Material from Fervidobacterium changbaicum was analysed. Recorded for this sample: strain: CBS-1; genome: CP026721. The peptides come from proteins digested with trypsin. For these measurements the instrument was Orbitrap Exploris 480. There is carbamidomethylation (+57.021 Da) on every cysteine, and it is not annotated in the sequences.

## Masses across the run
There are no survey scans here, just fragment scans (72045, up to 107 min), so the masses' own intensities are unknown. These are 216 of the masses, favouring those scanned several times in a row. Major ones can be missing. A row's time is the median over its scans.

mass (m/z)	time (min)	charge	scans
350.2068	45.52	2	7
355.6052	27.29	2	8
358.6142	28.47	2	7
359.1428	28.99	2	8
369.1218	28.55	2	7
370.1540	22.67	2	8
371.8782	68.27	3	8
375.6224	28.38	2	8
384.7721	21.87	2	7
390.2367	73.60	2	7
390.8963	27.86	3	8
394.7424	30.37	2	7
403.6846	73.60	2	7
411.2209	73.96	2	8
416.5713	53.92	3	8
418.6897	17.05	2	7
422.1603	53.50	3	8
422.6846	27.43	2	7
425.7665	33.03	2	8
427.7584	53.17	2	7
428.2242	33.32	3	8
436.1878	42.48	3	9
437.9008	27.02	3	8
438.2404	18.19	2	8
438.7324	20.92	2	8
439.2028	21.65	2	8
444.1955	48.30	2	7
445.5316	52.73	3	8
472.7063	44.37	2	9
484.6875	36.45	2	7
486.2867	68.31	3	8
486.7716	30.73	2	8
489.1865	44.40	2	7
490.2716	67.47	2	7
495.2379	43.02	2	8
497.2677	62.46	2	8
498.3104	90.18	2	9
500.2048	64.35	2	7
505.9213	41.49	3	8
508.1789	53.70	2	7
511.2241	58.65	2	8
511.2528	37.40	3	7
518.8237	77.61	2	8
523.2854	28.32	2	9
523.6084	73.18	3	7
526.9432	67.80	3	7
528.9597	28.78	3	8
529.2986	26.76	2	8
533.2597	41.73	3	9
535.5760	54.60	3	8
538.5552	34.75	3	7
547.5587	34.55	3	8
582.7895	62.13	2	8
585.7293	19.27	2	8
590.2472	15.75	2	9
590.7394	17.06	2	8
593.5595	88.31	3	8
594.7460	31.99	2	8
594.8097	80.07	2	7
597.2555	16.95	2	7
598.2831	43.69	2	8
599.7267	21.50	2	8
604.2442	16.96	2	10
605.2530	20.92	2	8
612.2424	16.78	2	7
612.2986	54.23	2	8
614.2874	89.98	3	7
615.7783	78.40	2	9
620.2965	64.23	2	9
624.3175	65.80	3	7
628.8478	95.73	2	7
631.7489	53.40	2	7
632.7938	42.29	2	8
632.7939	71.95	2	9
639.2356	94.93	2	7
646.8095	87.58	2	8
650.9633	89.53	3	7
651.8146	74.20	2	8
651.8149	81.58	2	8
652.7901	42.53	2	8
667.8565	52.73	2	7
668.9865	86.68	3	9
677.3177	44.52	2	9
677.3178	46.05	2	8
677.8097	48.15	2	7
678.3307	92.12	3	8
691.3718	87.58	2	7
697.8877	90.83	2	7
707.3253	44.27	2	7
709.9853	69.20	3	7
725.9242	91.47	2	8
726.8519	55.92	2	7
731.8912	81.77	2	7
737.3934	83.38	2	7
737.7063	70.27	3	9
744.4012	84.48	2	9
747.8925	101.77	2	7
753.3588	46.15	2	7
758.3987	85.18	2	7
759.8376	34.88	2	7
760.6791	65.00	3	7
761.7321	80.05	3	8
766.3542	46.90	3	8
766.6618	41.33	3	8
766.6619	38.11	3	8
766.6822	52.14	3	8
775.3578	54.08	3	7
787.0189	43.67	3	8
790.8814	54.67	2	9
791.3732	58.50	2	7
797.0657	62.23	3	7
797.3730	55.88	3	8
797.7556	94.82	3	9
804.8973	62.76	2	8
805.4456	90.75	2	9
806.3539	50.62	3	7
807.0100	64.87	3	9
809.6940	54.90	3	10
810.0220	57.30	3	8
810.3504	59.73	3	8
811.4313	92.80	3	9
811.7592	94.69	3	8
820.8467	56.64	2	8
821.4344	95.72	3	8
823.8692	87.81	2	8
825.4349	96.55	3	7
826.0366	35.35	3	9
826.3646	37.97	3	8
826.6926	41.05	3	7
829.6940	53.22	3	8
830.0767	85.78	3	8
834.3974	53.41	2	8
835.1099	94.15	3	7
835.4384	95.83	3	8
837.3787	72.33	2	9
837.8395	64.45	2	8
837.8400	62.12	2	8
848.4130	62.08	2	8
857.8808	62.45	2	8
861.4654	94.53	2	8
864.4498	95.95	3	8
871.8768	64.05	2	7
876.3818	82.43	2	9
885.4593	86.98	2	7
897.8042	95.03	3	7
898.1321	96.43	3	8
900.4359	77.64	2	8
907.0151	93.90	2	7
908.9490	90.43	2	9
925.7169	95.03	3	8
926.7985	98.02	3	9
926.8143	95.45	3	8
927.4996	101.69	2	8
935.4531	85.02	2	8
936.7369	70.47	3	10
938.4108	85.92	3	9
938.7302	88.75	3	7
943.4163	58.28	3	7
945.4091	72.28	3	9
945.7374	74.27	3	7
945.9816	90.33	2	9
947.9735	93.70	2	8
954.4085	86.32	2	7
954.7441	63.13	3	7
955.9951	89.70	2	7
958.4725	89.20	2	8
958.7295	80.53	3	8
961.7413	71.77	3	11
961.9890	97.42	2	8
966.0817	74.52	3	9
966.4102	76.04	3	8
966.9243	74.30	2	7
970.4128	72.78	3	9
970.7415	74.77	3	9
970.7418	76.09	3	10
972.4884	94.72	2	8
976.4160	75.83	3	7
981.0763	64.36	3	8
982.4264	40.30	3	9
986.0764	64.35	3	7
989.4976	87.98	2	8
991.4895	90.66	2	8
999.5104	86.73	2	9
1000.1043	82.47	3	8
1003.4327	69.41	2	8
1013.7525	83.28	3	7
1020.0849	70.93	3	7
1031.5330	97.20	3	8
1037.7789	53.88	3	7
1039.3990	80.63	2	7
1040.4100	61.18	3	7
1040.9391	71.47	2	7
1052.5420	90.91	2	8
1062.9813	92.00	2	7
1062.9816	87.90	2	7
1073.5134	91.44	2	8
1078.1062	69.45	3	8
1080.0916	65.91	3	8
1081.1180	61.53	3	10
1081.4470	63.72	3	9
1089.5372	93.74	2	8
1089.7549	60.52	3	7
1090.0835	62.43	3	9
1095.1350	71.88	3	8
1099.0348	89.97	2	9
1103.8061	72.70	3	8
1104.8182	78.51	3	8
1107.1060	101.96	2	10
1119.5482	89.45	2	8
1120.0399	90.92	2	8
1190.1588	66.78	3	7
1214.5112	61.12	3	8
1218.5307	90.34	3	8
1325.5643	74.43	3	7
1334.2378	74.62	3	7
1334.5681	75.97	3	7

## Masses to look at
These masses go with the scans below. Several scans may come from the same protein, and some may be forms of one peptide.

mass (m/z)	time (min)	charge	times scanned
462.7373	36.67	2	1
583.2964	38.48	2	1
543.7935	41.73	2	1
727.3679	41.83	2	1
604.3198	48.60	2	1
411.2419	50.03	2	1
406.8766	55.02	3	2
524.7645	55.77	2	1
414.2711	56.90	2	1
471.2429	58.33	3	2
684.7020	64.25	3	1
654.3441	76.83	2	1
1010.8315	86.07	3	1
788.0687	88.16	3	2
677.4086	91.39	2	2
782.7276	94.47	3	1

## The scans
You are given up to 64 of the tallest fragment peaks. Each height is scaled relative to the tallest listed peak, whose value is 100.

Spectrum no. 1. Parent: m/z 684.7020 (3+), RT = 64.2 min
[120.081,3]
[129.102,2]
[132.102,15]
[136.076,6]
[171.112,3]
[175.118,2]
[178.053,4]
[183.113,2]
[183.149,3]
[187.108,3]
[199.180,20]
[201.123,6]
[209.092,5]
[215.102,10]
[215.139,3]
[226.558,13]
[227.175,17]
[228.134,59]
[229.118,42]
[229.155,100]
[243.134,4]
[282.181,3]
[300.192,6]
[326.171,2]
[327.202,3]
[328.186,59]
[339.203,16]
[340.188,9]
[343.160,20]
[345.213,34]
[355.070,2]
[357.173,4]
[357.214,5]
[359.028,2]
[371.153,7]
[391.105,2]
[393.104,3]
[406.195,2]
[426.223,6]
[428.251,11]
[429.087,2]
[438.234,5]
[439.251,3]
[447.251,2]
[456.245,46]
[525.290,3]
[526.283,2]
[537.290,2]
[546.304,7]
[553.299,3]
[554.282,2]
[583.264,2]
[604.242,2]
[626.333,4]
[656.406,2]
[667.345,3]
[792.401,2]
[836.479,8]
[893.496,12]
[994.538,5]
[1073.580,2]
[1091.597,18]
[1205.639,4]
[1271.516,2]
Sequence: IILEYGSANPTGPLTVGHGR
Probability correct: 0.90
Competing matches: ILLEYGSANPTGPLTVGHGR - 0.10
These differ only by I and L, which have the same mass.
What each peak is for the leading candidate: 136.076: immonium Y; 175.118: y1; 199.180: a2; 227.175: b2; 426.223: y4; 447.251: y9 2+; 525.290: y5; 537.290: y11-H2O 2+; 546.304: y11 2+; 626.333: y6; 792.401: y16 2+; 836.479: y8; 893.496: y9; 994.538: y10; 1073.580: y11-H2O; 1091.597: y11; 1205.639: y12

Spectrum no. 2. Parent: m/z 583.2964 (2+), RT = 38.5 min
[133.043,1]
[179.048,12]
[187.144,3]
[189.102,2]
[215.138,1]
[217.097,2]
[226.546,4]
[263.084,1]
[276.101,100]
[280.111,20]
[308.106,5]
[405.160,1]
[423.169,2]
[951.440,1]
Sequence: TLVEDGNVYR
Probability correct: 0.60
Competing matches: none
What each peak is: 187.144: a2; 215.138: b2; 951.440: y8

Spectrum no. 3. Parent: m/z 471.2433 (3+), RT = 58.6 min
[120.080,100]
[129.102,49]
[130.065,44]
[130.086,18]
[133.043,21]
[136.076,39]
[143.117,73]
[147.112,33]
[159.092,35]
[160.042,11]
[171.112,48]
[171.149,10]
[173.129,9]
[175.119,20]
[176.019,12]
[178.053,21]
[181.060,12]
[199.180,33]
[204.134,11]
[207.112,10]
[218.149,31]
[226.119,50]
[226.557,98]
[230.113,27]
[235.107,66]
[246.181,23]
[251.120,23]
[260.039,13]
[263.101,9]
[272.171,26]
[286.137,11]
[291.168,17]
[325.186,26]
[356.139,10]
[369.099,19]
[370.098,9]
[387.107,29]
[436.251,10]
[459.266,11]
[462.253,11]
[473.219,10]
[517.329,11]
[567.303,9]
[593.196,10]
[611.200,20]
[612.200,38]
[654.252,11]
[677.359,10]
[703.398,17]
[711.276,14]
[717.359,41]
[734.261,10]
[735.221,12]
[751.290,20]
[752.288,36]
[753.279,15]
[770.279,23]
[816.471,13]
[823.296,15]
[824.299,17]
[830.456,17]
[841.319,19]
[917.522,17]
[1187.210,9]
Sequence: MFDTTLEKLDAK
Probability correct: 0.99
Competing matches: none
What each peak is: 120.080: immonium F; 129.102: y1-H2O; 130.086: y1-NH3; 147.112: y1; 218.149: y2; 251.120: a2; 459.266: y8 2+; 567.303: y10 2+; 703.398: y6; 816.471: y7; 917.522: y8

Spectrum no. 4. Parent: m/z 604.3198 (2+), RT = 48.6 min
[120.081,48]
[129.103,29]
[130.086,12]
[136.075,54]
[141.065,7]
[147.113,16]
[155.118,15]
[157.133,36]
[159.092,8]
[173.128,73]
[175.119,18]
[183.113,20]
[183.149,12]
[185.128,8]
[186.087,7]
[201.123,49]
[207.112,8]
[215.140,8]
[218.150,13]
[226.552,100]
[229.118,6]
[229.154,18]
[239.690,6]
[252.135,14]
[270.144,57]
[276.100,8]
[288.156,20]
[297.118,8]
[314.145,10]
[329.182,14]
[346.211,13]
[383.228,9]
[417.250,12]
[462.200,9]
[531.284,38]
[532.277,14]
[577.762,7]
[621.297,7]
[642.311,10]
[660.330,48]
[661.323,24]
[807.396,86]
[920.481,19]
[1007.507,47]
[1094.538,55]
Sequence: ISSLFENAQAK
Probability correct: 0.99
Competing matches: none
What each peak is: 120.081: immonium F; 129.103: y1-H2O; 130.086: y1-NH3; 147.113: y1; 173.128: a2; 183.113: b2-H2O; 186.087: int(NA); 201.123: b2; 218.150: y2; 270.144: b3-H2O; 288.156: b3; 314.145: int(NAQ); 329.182: y3-NH3; 346.211: y3; 383.228: b4-H2O; 417.250: y4; 462.200: int(FENA); 531.284: y5; 642.311: y6-H2O; 660.330: y6; 807.396: y7; 920.481: y8; 1007.507: y9; 1094.538: y10

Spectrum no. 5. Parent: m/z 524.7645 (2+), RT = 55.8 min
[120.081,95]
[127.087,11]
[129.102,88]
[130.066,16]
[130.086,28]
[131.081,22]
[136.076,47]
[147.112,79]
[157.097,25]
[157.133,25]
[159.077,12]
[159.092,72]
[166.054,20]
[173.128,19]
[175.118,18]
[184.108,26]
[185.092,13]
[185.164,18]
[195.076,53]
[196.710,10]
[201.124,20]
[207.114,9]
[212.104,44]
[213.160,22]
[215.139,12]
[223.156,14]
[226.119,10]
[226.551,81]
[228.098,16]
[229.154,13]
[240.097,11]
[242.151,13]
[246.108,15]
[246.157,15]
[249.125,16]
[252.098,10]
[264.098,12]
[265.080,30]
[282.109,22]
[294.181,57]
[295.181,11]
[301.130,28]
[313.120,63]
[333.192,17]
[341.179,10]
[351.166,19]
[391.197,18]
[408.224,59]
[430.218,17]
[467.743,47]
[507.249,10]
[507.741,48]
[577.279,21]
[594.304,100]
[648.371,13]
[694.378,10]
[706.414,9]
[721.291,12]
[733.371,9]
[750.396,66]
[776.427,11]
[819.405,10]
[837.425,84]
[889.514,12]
Sequence: NPSGVWNFK
Probability correct: 0.99
Competing matches: none
What each peak is: 120.081: immonium F; 129.102: y1-H2O; 130.086: y1-NH3; 147.112: y1; 157.097: int(GV); 159.092: immonium W; 184.108: a2; 185.092: int(PS); 195.076: b2-NH3; 212.104: b2; 282.109: b3-NH3; 294.181: y2; 301.130: int(WN); 391.197: y3-NH3; 408.224: y3; 467.743: y8 2+; 577.279: y4-NH3; 594.304: y4; 733.371: y6-NH3; 750.396: y6; 837.425: y7

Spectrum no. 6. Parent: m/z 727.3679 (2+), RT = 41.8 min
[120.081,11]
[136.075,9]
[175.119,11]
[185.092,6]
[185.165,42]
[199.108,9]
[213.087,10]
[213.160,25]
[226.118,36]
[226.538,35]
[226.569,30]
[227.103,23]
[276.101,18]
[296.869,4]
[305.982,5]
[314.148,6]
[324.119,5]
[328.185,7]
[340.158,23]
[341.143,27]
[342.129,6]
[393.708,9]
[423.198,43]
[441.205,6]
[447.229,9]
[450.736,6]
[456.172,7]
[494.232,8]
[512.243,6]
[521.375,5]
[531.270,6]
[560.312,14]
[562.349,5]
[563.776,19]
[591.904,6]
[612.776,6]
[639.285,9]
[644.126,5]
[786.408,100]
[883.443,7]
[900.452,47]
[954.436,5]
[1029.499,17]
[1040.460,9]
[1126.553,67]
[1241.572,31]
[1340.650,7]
Sequence: IVDPENPELSNAR
Probability correct: 0.99
Competing matches: none
What each peak is: 175.119: y1; 185.092: int(DP-CO); 185.165: a2; 199.108: int(PE-CO); 213.087: int(DP); 213.160: b2; 227.103: int(PE); 324.119: int(DPE-H2O); 328.185: b3; 341.143: int(PEN); 342.129: int(DPE); 393.708: y7 2+; 447.229: y4; 450.736: y8 2+; 456.172: int(DPEN); 560.312: y5; 563.776: y10 2+; 612.776: y11-NH3 2+; 786.408: y7; 900.452: y8; 1029.499: y9; 1126.553: y10; 1241.572: y11; 1340.650: y12

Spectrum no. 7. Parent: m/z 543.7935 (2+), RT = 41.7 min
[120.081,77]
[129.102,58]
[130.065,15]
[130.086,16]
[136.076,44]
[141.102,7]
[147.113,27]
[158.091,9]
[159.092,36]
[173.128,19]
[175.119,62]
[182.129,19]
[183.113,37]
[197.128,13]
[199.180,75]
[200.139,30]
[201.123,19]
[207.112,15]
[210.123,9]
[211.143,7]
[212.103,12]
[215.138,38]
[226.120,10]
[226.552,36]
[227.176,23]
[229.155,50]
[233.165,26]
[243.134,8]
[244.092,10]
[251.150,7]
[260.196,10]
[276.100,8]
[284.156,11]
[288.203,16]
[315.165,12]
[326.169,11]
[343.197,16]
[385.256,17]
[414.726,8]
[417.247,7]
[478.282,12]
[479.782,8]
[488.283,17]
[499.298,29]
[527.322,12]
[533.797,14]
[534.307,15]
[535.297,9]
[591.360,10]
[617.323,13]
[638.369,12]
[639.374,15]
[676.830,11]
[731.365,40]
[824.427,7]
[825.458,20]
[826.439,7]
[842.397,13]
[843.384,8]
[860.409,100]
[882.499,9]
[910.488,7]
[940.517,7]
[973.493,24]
Sequence: LLENEAELR
Probability correct: 0.99
Competing matches: none
What each peak is: 158.091: y1-NH3; 175.119: y1; 199.180: a2; 227.176: b2; 288.203: y2; 417.247: y3; 488.283: y4; 617.323: y5; 731.365: y6; 842.397: y7-H2O; 843.384: y7-NH3; 860.409: y7; 973.493: y8

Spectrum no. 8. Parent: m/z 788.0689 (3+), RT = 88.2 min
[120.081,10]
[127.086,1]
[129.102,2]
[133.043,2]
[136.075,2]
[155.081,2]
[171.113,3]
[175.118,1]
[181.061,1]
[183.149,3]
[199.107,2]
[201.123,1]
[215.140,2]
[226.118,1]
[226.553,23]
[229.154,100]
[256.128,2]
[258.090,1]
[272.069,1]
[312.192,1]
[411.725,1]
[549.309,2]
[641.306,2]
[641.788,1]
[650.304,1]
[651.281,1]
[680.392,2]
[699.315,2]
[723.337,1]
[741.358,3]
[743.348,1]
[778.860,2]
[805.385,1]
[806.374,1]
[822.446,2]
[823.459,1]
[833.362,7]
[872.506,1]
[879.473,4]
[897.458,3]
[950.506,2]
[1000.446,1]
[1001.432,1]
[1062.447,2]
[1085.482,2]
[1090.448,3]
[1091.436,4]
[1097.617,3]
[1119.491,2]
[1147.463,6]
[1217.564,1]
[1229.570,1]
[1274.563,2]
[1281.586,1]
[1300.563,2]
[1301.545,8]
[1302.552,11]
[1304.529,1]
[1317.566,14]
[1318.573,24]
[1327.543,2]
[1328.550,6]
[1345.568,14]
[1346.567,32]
Sequence: LQGHPM(+15.99)FEEITIAGPGFINFK
Probability correct: 0.90
Competing matches: none
What each peak is: 120.081: immonium F; 129.102: y1-H2O; 411.725: y7 2+; 641.306: b11-H2O 2+; 641.788: b11-NH3 2+; 650.304: b11 2+; 822.446: y7; 879.473: y8; 950.506: y9; 1085.482: b9; 1281.586: b11-H2O

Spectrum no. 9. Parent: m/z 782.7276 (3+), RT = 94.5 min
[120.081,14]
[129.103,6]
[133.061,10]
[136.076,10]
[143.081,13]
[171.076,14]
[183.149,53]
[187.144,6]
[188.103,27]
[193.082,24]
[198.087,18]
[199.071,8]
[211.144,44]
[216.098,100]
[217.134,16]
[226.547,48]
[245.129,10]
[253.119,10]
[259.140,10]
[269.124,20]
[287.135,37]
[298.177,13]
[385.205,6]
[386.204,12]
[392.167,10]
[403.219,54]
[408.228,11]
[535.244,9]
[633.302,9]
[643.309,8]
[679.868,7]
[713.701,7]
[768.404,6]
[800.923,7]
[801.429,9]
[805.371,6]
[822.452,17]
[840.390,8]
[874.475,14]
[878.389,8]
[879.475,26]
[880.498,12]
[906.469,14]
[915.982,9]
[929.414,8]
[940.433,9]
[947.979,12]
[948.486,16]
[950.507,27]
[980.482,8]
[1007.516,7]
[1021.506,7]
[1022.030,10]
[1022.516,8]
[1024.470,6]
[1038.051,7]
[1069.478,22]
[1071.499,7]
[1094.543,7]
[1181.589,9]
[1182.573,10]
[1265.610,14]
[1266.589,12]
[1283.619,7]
Against scan 8, the neutral mass is about 16.02 Da lighter. Recurring here: scan 8's y7, y8 and y9. Moved by the same mass: scan 8's b9 to 1069.478.
Sequence: LQGHPMFEEITIAGPGFINFK
Probability correct: 0.90
Competing matches: none
What each peak is: 120.081: immonium F; 129.103: y1-H2O; 403.219: y7-NH3 2+; 408.228: y3; 535.244: b9 2+; 633.302: b11-H2O 2+; 768.404: y14 2+; 822.452: y7; 879.475: y8; 940.433: b8; 950.507: y9; 1069.478: b9; 1182.573: b10; 1265.610: b11-H2O; 1266.589: b11-NH3; 1283.619: b11

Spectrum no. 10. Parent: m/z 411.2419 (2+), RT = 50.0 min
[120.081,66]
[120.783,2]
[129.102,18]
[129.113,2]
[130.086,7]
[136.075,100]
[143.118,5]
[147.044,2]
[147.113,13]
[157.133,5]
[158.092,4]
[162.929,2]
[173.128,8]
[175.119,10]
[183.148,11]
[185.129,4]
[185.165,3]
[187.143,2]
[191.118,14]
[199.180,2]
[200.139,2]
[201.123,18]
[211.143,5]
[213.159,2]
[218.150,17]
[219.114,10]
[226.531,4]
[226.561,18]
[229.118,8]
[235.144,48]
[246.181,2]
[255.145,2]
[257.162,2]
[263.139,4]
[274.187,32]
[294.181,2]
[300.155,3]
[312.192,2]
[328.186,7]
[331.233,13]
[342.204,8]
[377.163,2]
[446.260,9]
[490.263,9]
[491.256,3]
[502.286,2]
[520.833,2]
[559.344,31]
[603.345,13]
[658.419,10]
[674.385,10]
Sequence: YVIDIAK
Probability correct: 0.99
Competing matches: none
What each peak is: 129.102: y1-H2O; 130.086: y1-NH3; 136.075: immonium Y; 147.113: y1; 157.133: int(IA-CO); 185.129: int(IA); 185.165: int(VI-CO); 200.139: y2-H2O; 201.123: y2-NH3; 213.159: int(VI); 218.150: y2; 229.118: int(ID); 235.144: a2; 263.139: b2; 300.155: int(DIA); 328.186: int(VID); 331.233: y3; 342.204: int(IDI); 446.260: y4; 491.256: b4; 559.344: y5; 658.419: y6

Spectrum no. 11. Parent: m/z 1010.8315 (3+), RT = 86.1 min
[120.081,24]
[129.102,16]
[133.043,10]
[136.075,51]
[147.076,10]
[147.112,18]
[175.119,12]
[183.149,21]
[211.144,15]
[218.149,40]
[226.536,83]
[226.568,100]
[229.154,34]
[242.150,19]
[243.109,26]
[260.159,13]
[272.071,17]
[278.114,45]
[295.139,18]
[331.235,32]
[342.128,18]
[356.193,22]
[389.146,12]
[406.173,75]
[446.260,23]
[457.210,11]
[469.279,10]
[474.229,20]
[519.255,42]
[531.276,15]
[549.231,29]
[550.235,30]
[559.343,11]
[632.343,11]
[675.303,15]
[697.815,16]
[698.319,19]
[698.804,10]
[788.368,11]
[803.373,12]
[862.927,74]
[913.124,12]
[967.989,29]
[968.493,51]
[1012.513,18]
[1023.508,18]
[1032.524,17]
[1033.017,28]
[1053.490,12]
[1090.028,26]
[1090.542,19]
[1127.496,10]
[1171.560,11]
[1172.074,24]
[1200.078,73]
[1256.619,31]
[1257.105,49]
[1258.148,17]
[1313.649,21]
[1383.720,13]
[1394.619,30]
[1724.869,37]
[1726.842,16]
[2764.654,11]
Compared with scan 10, this peptide measures about 2209.00 Da heavier. Shared peaks include that scan's y1, y2, y3, y4 and y5.
Sequence: YNQLLGYDEPIPEDGYRGEYVIDIAK
Probability correct: 0.99
Competing matches: none
What each peak is: 129.102: y1-H2O; 136.075: immonium Y; 147.112: y1; 183.149: int(PI-CO); 211.144: int(PI); 218.149: y2; 242.150: int(QL); 243.109: int(NQ); 278.114: b2; 331.235: y3; 342.128: int(DEP); 356.193: int(NQL); 389.146: b3-NH3; 406.173: b3; 446.260: y4; 469.279: int(NQLL); 519.255: b4; 559.343: y5; 632.343: b5; 862.927: y15 2+; 967.989: y17 2+; 968.493: y17 2+ iso1; 1023.508: y18-H2O 2+; 1032.524: y18 2+; 1033.017: y18 2+ iso1; 1090.028: y19 2+; 1171.560: y20 2+; 1200.078: y21 2+; 1256.619: y22 2+; 1383.720: y12; 1724.869: y15

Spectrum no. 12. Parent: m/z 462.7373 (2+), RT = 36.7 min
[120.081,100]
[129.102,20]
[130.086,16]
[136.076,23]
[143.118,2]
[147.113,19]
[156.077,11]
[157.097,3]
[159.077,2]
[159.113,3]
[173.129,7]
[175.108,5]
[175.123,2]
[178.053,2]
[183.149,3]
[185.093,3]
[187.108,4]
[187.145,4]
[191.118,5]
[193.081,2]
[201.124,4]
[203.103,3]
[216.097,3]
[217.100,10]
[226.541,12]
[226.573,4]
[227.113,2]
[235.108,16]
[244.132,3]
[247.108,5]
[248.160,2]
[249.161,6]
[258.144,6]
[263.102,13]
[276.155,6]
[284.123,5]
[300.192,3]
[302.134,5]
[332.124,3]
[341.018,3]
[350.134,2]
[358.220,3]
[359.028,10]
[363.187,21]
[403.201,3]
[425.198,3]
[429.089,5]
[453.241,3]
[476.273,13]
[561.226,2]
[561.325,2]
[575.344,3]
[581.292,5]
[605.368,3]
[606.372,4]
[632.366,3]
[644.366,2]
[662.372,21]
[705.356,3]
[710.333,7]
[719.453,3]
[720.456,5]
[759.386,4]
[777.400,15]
Sequence: FDSVISEK
Probability correct: 0.99
Competing matches: none
What each peak is: 120.081: immonium F; 129.102: y1-H2O; 130.086: y1-NH3; 147.113: y1; 159.113: int(SV-CO); 173.129: int(IS-CO); 187.108: int(SV); 201.124: int(IS); 235.108: a2; 258.144: y2-H2O; 263.102: b2; 276.155: y2; 284.123: int(DSV-H2O); 300.192: int(SVI); 302.134: int(DSV); 332.124: b3-H2O; 350.134: b3; 363.187: y3; 476.273: y4; 575.344: y5; 644.366: y6-H2O; 662.372: y6; 759.386: y7-H2O; 777.400: y7

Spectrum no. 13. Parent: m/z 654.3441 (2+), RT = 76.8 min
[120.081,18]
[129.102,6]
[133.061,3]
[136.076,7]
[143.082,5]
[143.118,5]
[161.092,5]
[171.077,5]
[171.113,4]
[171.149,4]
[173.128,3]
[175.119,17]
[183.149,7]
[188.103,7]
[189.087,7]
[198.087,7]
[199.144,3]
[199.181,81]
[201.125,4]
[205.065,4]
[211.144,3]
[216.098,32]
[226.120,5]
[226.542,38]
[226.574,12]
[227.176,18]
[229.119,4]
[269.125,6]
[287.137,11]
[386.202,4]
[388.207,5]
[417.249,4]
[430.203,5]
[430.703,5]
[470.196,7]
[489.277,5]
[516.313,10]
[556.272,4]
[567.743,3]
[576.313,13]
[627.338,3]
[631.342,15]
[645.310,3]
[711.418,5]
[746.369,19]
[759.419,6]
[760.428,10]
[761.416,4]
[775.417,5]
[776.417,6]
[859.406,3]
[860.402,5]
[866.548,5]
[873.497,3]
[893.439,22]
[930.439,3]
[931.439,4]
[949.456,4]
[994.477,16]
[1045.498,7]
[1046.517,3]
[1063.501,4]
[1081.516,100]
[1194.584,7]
Sequence: LISTFDDVLER
Probability correct: 0.99
Competing matches: none
What each peak is: 120.081: immonium F; 161.092: int(ST-CO); 171.077: int(ST-H2O); 173.128: int(IS-CO); 175.119: y1; 189.087: int(ST); 199.181: a2; 201.125: int(IS); 227.176: b2; 287.137: y2-NH3; 417.249: y3; 516.313: y4; 631.342: y5; 746.369: y6; 893.439: y7; 994.477: y8; 1063.501: y9-H2O; 1081.516: y9

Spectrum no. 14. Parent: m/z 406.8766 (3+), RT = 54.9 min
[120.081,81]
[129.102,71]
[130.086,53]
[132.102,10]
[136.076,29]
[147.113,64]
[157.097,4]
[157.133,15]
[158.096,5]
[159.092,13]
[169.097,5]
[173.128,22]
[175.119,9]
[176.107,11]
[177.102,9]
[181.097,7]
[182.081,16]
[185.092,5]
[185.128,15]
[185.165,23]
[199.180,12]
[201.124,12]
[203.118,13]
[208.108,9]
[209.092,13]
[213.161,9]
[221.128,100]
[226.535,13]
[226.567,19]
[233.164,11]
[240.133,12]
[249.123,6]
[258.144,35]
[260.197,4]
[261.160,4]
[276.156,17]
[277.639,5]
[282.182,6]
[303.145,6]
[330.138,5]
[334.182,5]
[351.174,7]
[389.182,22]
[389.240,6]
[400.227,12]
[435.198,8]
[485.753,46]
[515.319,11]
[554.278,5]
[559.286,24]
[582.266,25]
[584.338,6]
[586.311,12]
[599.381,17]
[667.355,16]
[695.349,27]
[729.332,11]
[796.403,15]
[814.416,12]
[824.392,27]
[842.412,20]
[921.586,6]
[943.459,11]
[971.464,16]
Sequence: TFYRDFLEK
Probability correct: 0.85
Competing matches: none
What each peak is: 120.081: immonium F; 129.102: y1-H2O; 130.086: y1-NH3; 136.076: immonium Y; 147.113: y1; 221.128: a2; 233.164: int(FL-CO); 249.123: b2; 258.144: y2-H2O; 261.160: int(FL); 276.156: y2; 389.240: y3; 435.198: int(YRD); 485.753: y7 2+; 559.286: y8 2+; 582.266: int(FYRD); 943.459: b7

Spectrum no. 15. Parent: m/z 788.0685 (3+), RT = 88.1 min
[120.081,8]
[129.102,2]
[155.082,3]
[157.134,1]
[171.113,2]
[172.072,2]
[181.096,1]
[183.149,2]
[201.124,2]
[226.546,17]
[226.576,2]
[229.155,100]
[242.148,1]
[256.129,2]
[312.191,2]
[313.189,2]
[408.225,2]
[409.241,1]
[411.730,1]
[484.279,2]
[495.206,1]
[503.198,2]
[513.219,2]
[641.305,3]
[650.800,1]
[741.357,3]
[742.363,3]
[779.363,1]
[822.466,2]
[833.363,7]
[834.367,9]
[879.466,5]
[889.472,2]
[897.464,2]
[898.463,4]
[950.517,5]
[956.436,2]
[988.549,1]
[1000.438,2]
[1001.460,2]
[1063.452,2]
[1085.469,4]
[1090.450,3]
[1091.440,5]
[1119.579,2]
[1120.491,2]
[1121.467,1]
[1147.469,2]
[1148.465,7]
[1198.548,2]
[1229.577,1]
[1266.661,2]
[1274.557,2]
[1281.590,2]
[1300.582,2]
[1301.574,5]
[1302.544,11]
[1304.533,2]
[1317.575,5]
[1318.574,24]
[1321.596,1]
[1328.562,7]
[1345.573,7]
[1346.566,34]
The same precursor as scan 8 and at about the same time. Shared peaks include scan 8's b9, y7 2+, y8 and y9.
Sequence: LQGHPM(+15.99)FEEITIAGPGFINFK
Probability correct: 0.90
Competing matches: none
What each peak is: 120.081: immonium F; 129.102: y1-H2O; 242.148: b2; 408.225: y3; 411.730: y7 2+; 641.305: b11-H2O 2+; 742.363: b13 2+; 822.466: y7; 879.466: y8; 950.517: y9; 956.436: b8; 1085.469: b9; 1198.548: b10; 1281.590: b11-H2O

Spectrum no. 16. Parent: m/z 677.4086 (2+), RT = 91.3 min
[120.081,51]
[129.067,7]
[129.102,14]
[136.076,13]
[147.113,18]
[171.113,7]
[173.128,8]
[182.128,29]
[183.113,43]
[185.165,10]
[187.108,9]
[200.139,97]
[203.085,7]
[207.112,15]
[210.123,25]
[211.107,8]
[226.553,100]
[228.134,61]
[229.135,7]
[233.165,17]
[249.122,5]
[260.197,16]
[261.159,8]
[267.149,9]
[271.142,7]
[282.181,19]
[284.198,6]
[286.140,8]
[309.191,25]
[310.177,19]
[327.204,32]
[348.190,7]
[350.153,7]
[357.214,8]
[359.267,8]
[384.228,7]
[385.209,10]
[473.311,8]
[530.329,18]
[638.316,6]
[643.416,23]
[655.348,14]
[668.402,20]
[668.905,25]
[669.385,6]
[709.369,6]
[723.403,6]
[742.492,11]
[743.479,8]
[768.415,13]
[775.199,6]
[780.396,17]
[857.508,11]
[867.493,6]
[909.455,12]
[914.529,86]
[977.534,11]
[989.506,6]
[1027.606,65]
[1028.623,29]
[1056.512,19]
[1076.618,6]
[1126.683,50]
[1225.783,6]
Sequence: QVVIGDVLGNVLK
Probability correct: 0.99
Competing matches: none
What each peak is: 129.102: y1-H2O; 147.113: y1; 171.113: int(IG); 200.139: a2; 210.123: b2-H2O; 211.107: b2-NH3; 228.134: b2; 260.197: y2; 271.142: int(GNV); 286.140: int(IGD); 309.191: b3-H2O; 310.177: b3-NH3; 327.204: b3; 359.267: y3; 385.209: int(VIGD); 473.311: y4; 530.329: y5; 643.416: y6; 668.402: prec-H2O 2+; 668.905: prec-NH3 2+; 742.492: y7; 857.508: y8; 914.529: y9; 977.534: b10-H2O; 1027.606: y10; 1076.618: b11-H2O; 1126.683: y11

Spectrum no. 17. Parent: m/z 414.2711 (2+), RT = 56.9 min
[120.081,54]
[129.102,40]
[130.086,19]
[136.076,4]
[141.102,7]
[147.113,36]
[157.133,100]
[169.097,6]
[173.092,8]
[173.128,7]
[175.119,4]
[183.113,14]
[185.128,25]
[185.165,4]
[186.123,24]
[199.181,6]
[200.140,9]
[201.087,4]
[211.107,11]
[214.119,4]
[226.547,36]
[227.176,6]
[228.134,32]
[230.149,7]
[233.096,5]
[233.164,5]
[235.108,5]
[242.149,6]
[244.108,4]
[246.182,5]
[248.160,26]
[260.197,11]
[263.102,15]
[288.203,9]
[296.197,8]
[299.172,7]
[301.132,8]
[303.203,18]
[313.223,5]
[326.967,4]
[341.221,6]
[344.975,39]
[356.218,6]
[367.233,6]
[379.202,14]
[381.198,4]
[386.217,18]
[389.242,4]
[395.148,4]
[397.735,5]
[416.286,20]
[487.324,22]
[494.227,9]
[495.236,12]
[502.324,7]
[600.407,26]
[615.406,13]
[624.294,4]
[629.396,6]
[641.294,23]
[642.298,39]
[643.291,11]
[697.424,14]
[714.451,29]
Sequence: LNLALGVK
Probability correct: 0.99
Competing matches: none
What each peak is: 129.102: y1-H2O; 130.086: y1-NH3; 147.113: y1; 200.140: a2; 211.107: b2-NH3; 228.134: b2; 242.149: int(ALG); 246.182: y2; 299.172: int(NLA); 303.203: y3; 313.223: a3; 341.221: b3; 416.286: y4; 487.324: y5; 600.407: y6; 697.424: y7-NH3; 714.451: y7

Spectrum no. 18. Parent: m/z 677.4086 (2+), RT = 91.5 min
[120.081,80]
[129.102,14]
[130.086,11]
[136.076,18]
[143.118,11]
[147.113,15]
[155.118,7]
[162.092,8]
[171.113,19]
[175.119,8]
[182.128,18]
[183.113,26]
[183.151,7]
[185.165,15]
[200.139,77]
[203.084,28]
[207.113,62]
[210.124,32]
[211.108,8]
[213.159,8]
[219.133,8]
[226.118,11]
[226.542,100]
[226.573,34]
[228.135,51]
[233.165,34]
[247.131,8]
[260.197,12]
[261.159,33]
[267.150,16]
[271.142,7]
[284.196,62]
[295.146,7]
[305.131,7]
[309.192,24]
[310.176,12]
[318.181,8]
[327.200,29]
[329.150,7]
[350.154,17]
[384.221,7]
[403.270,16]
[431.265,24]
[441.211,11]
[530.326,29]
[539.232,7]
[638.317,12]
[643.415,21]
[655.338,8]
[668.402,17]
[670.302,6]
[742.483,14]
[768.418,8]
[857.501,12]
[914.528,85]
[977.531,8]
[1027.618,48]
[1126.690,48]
The same precursor as scan 16 and at about the same time. Recurring here: scan 16's y2, y5, y6, y7, y8, y9, y10 and y11.
Sequence: QVVIGDVLGNVLK
Probability correct: 0.99
Competing matches: none
What each peak is: 129.102: y1-H2O; 130.086: y1-NH3; 143.118: int(IG-CO); 147.113: y1; 171.113: int(IG); 185.165: int(VI-CO); 200.139: a2; 210.124: b2-H2O; 211.108: b2-NH3; 213.159: int(VI); 228.135: b2; 260.197: y2; 271.142: int(GNV); 309.192: b3-H2O; 310.176: b3-NH3; 327.200: b3; 530.326: y5; 643.415: y6; 668.402: prec-H2O 2+; 742.483: y7; 857.501: y8; 914.528: y9; 977.531: b10-H2O; 1027.618: y10; 1126.690: y11

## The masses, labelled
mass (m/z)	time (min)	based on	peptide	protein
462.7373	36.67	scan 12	FDSVISEK	argS
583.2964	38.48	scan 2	TLVEDGNVYR (uncertain)	-
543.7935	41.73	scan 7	LLENEAELR	argS
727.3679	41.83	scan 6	IVDPENPELSNAR	argS
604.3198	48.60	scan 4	ISSLFENAQAK	argS
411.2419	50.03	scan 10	YVIDIAK	argS
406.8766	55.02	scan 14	TFYRDFLEK	argS
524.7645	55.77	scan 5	NPSGVWNFK	argS
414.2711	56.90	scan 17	LNLALGVK	argS
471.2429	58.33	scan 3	MFDTTLEKLDAK	argS
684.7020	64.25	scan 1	IILEYGSANPTGPLTVGHGR	argS
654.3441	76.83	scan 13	LISTFDDVLER	argS
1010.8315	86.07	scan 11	YNQLLGYDEPIPEDGYRGEYVIDIAK	argS
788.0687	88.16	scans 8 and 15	LQGHPM(+15.99)FEEITIAGPGFINFK	argS
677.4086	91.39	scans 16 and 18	QVVIGDVLGNVLK	argS
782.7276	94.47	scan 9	LQGHPMFEEITIAGPGFINFK	argS

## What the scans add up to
- Scans 1, 3, 4, 5, 6, 7, 8, 9, 10, 11, 12, 13, 14, 15, 16, 17 and 18: 14 peptides of Arginine--tRNA ligase (argS, A0ABX5QUM6). These scans cover residues 62-82, 86-94, 98-106, 111-143, 173-198, 231-250, 430-440, 452-460, 464-474 and 504-524 of its 542 residues.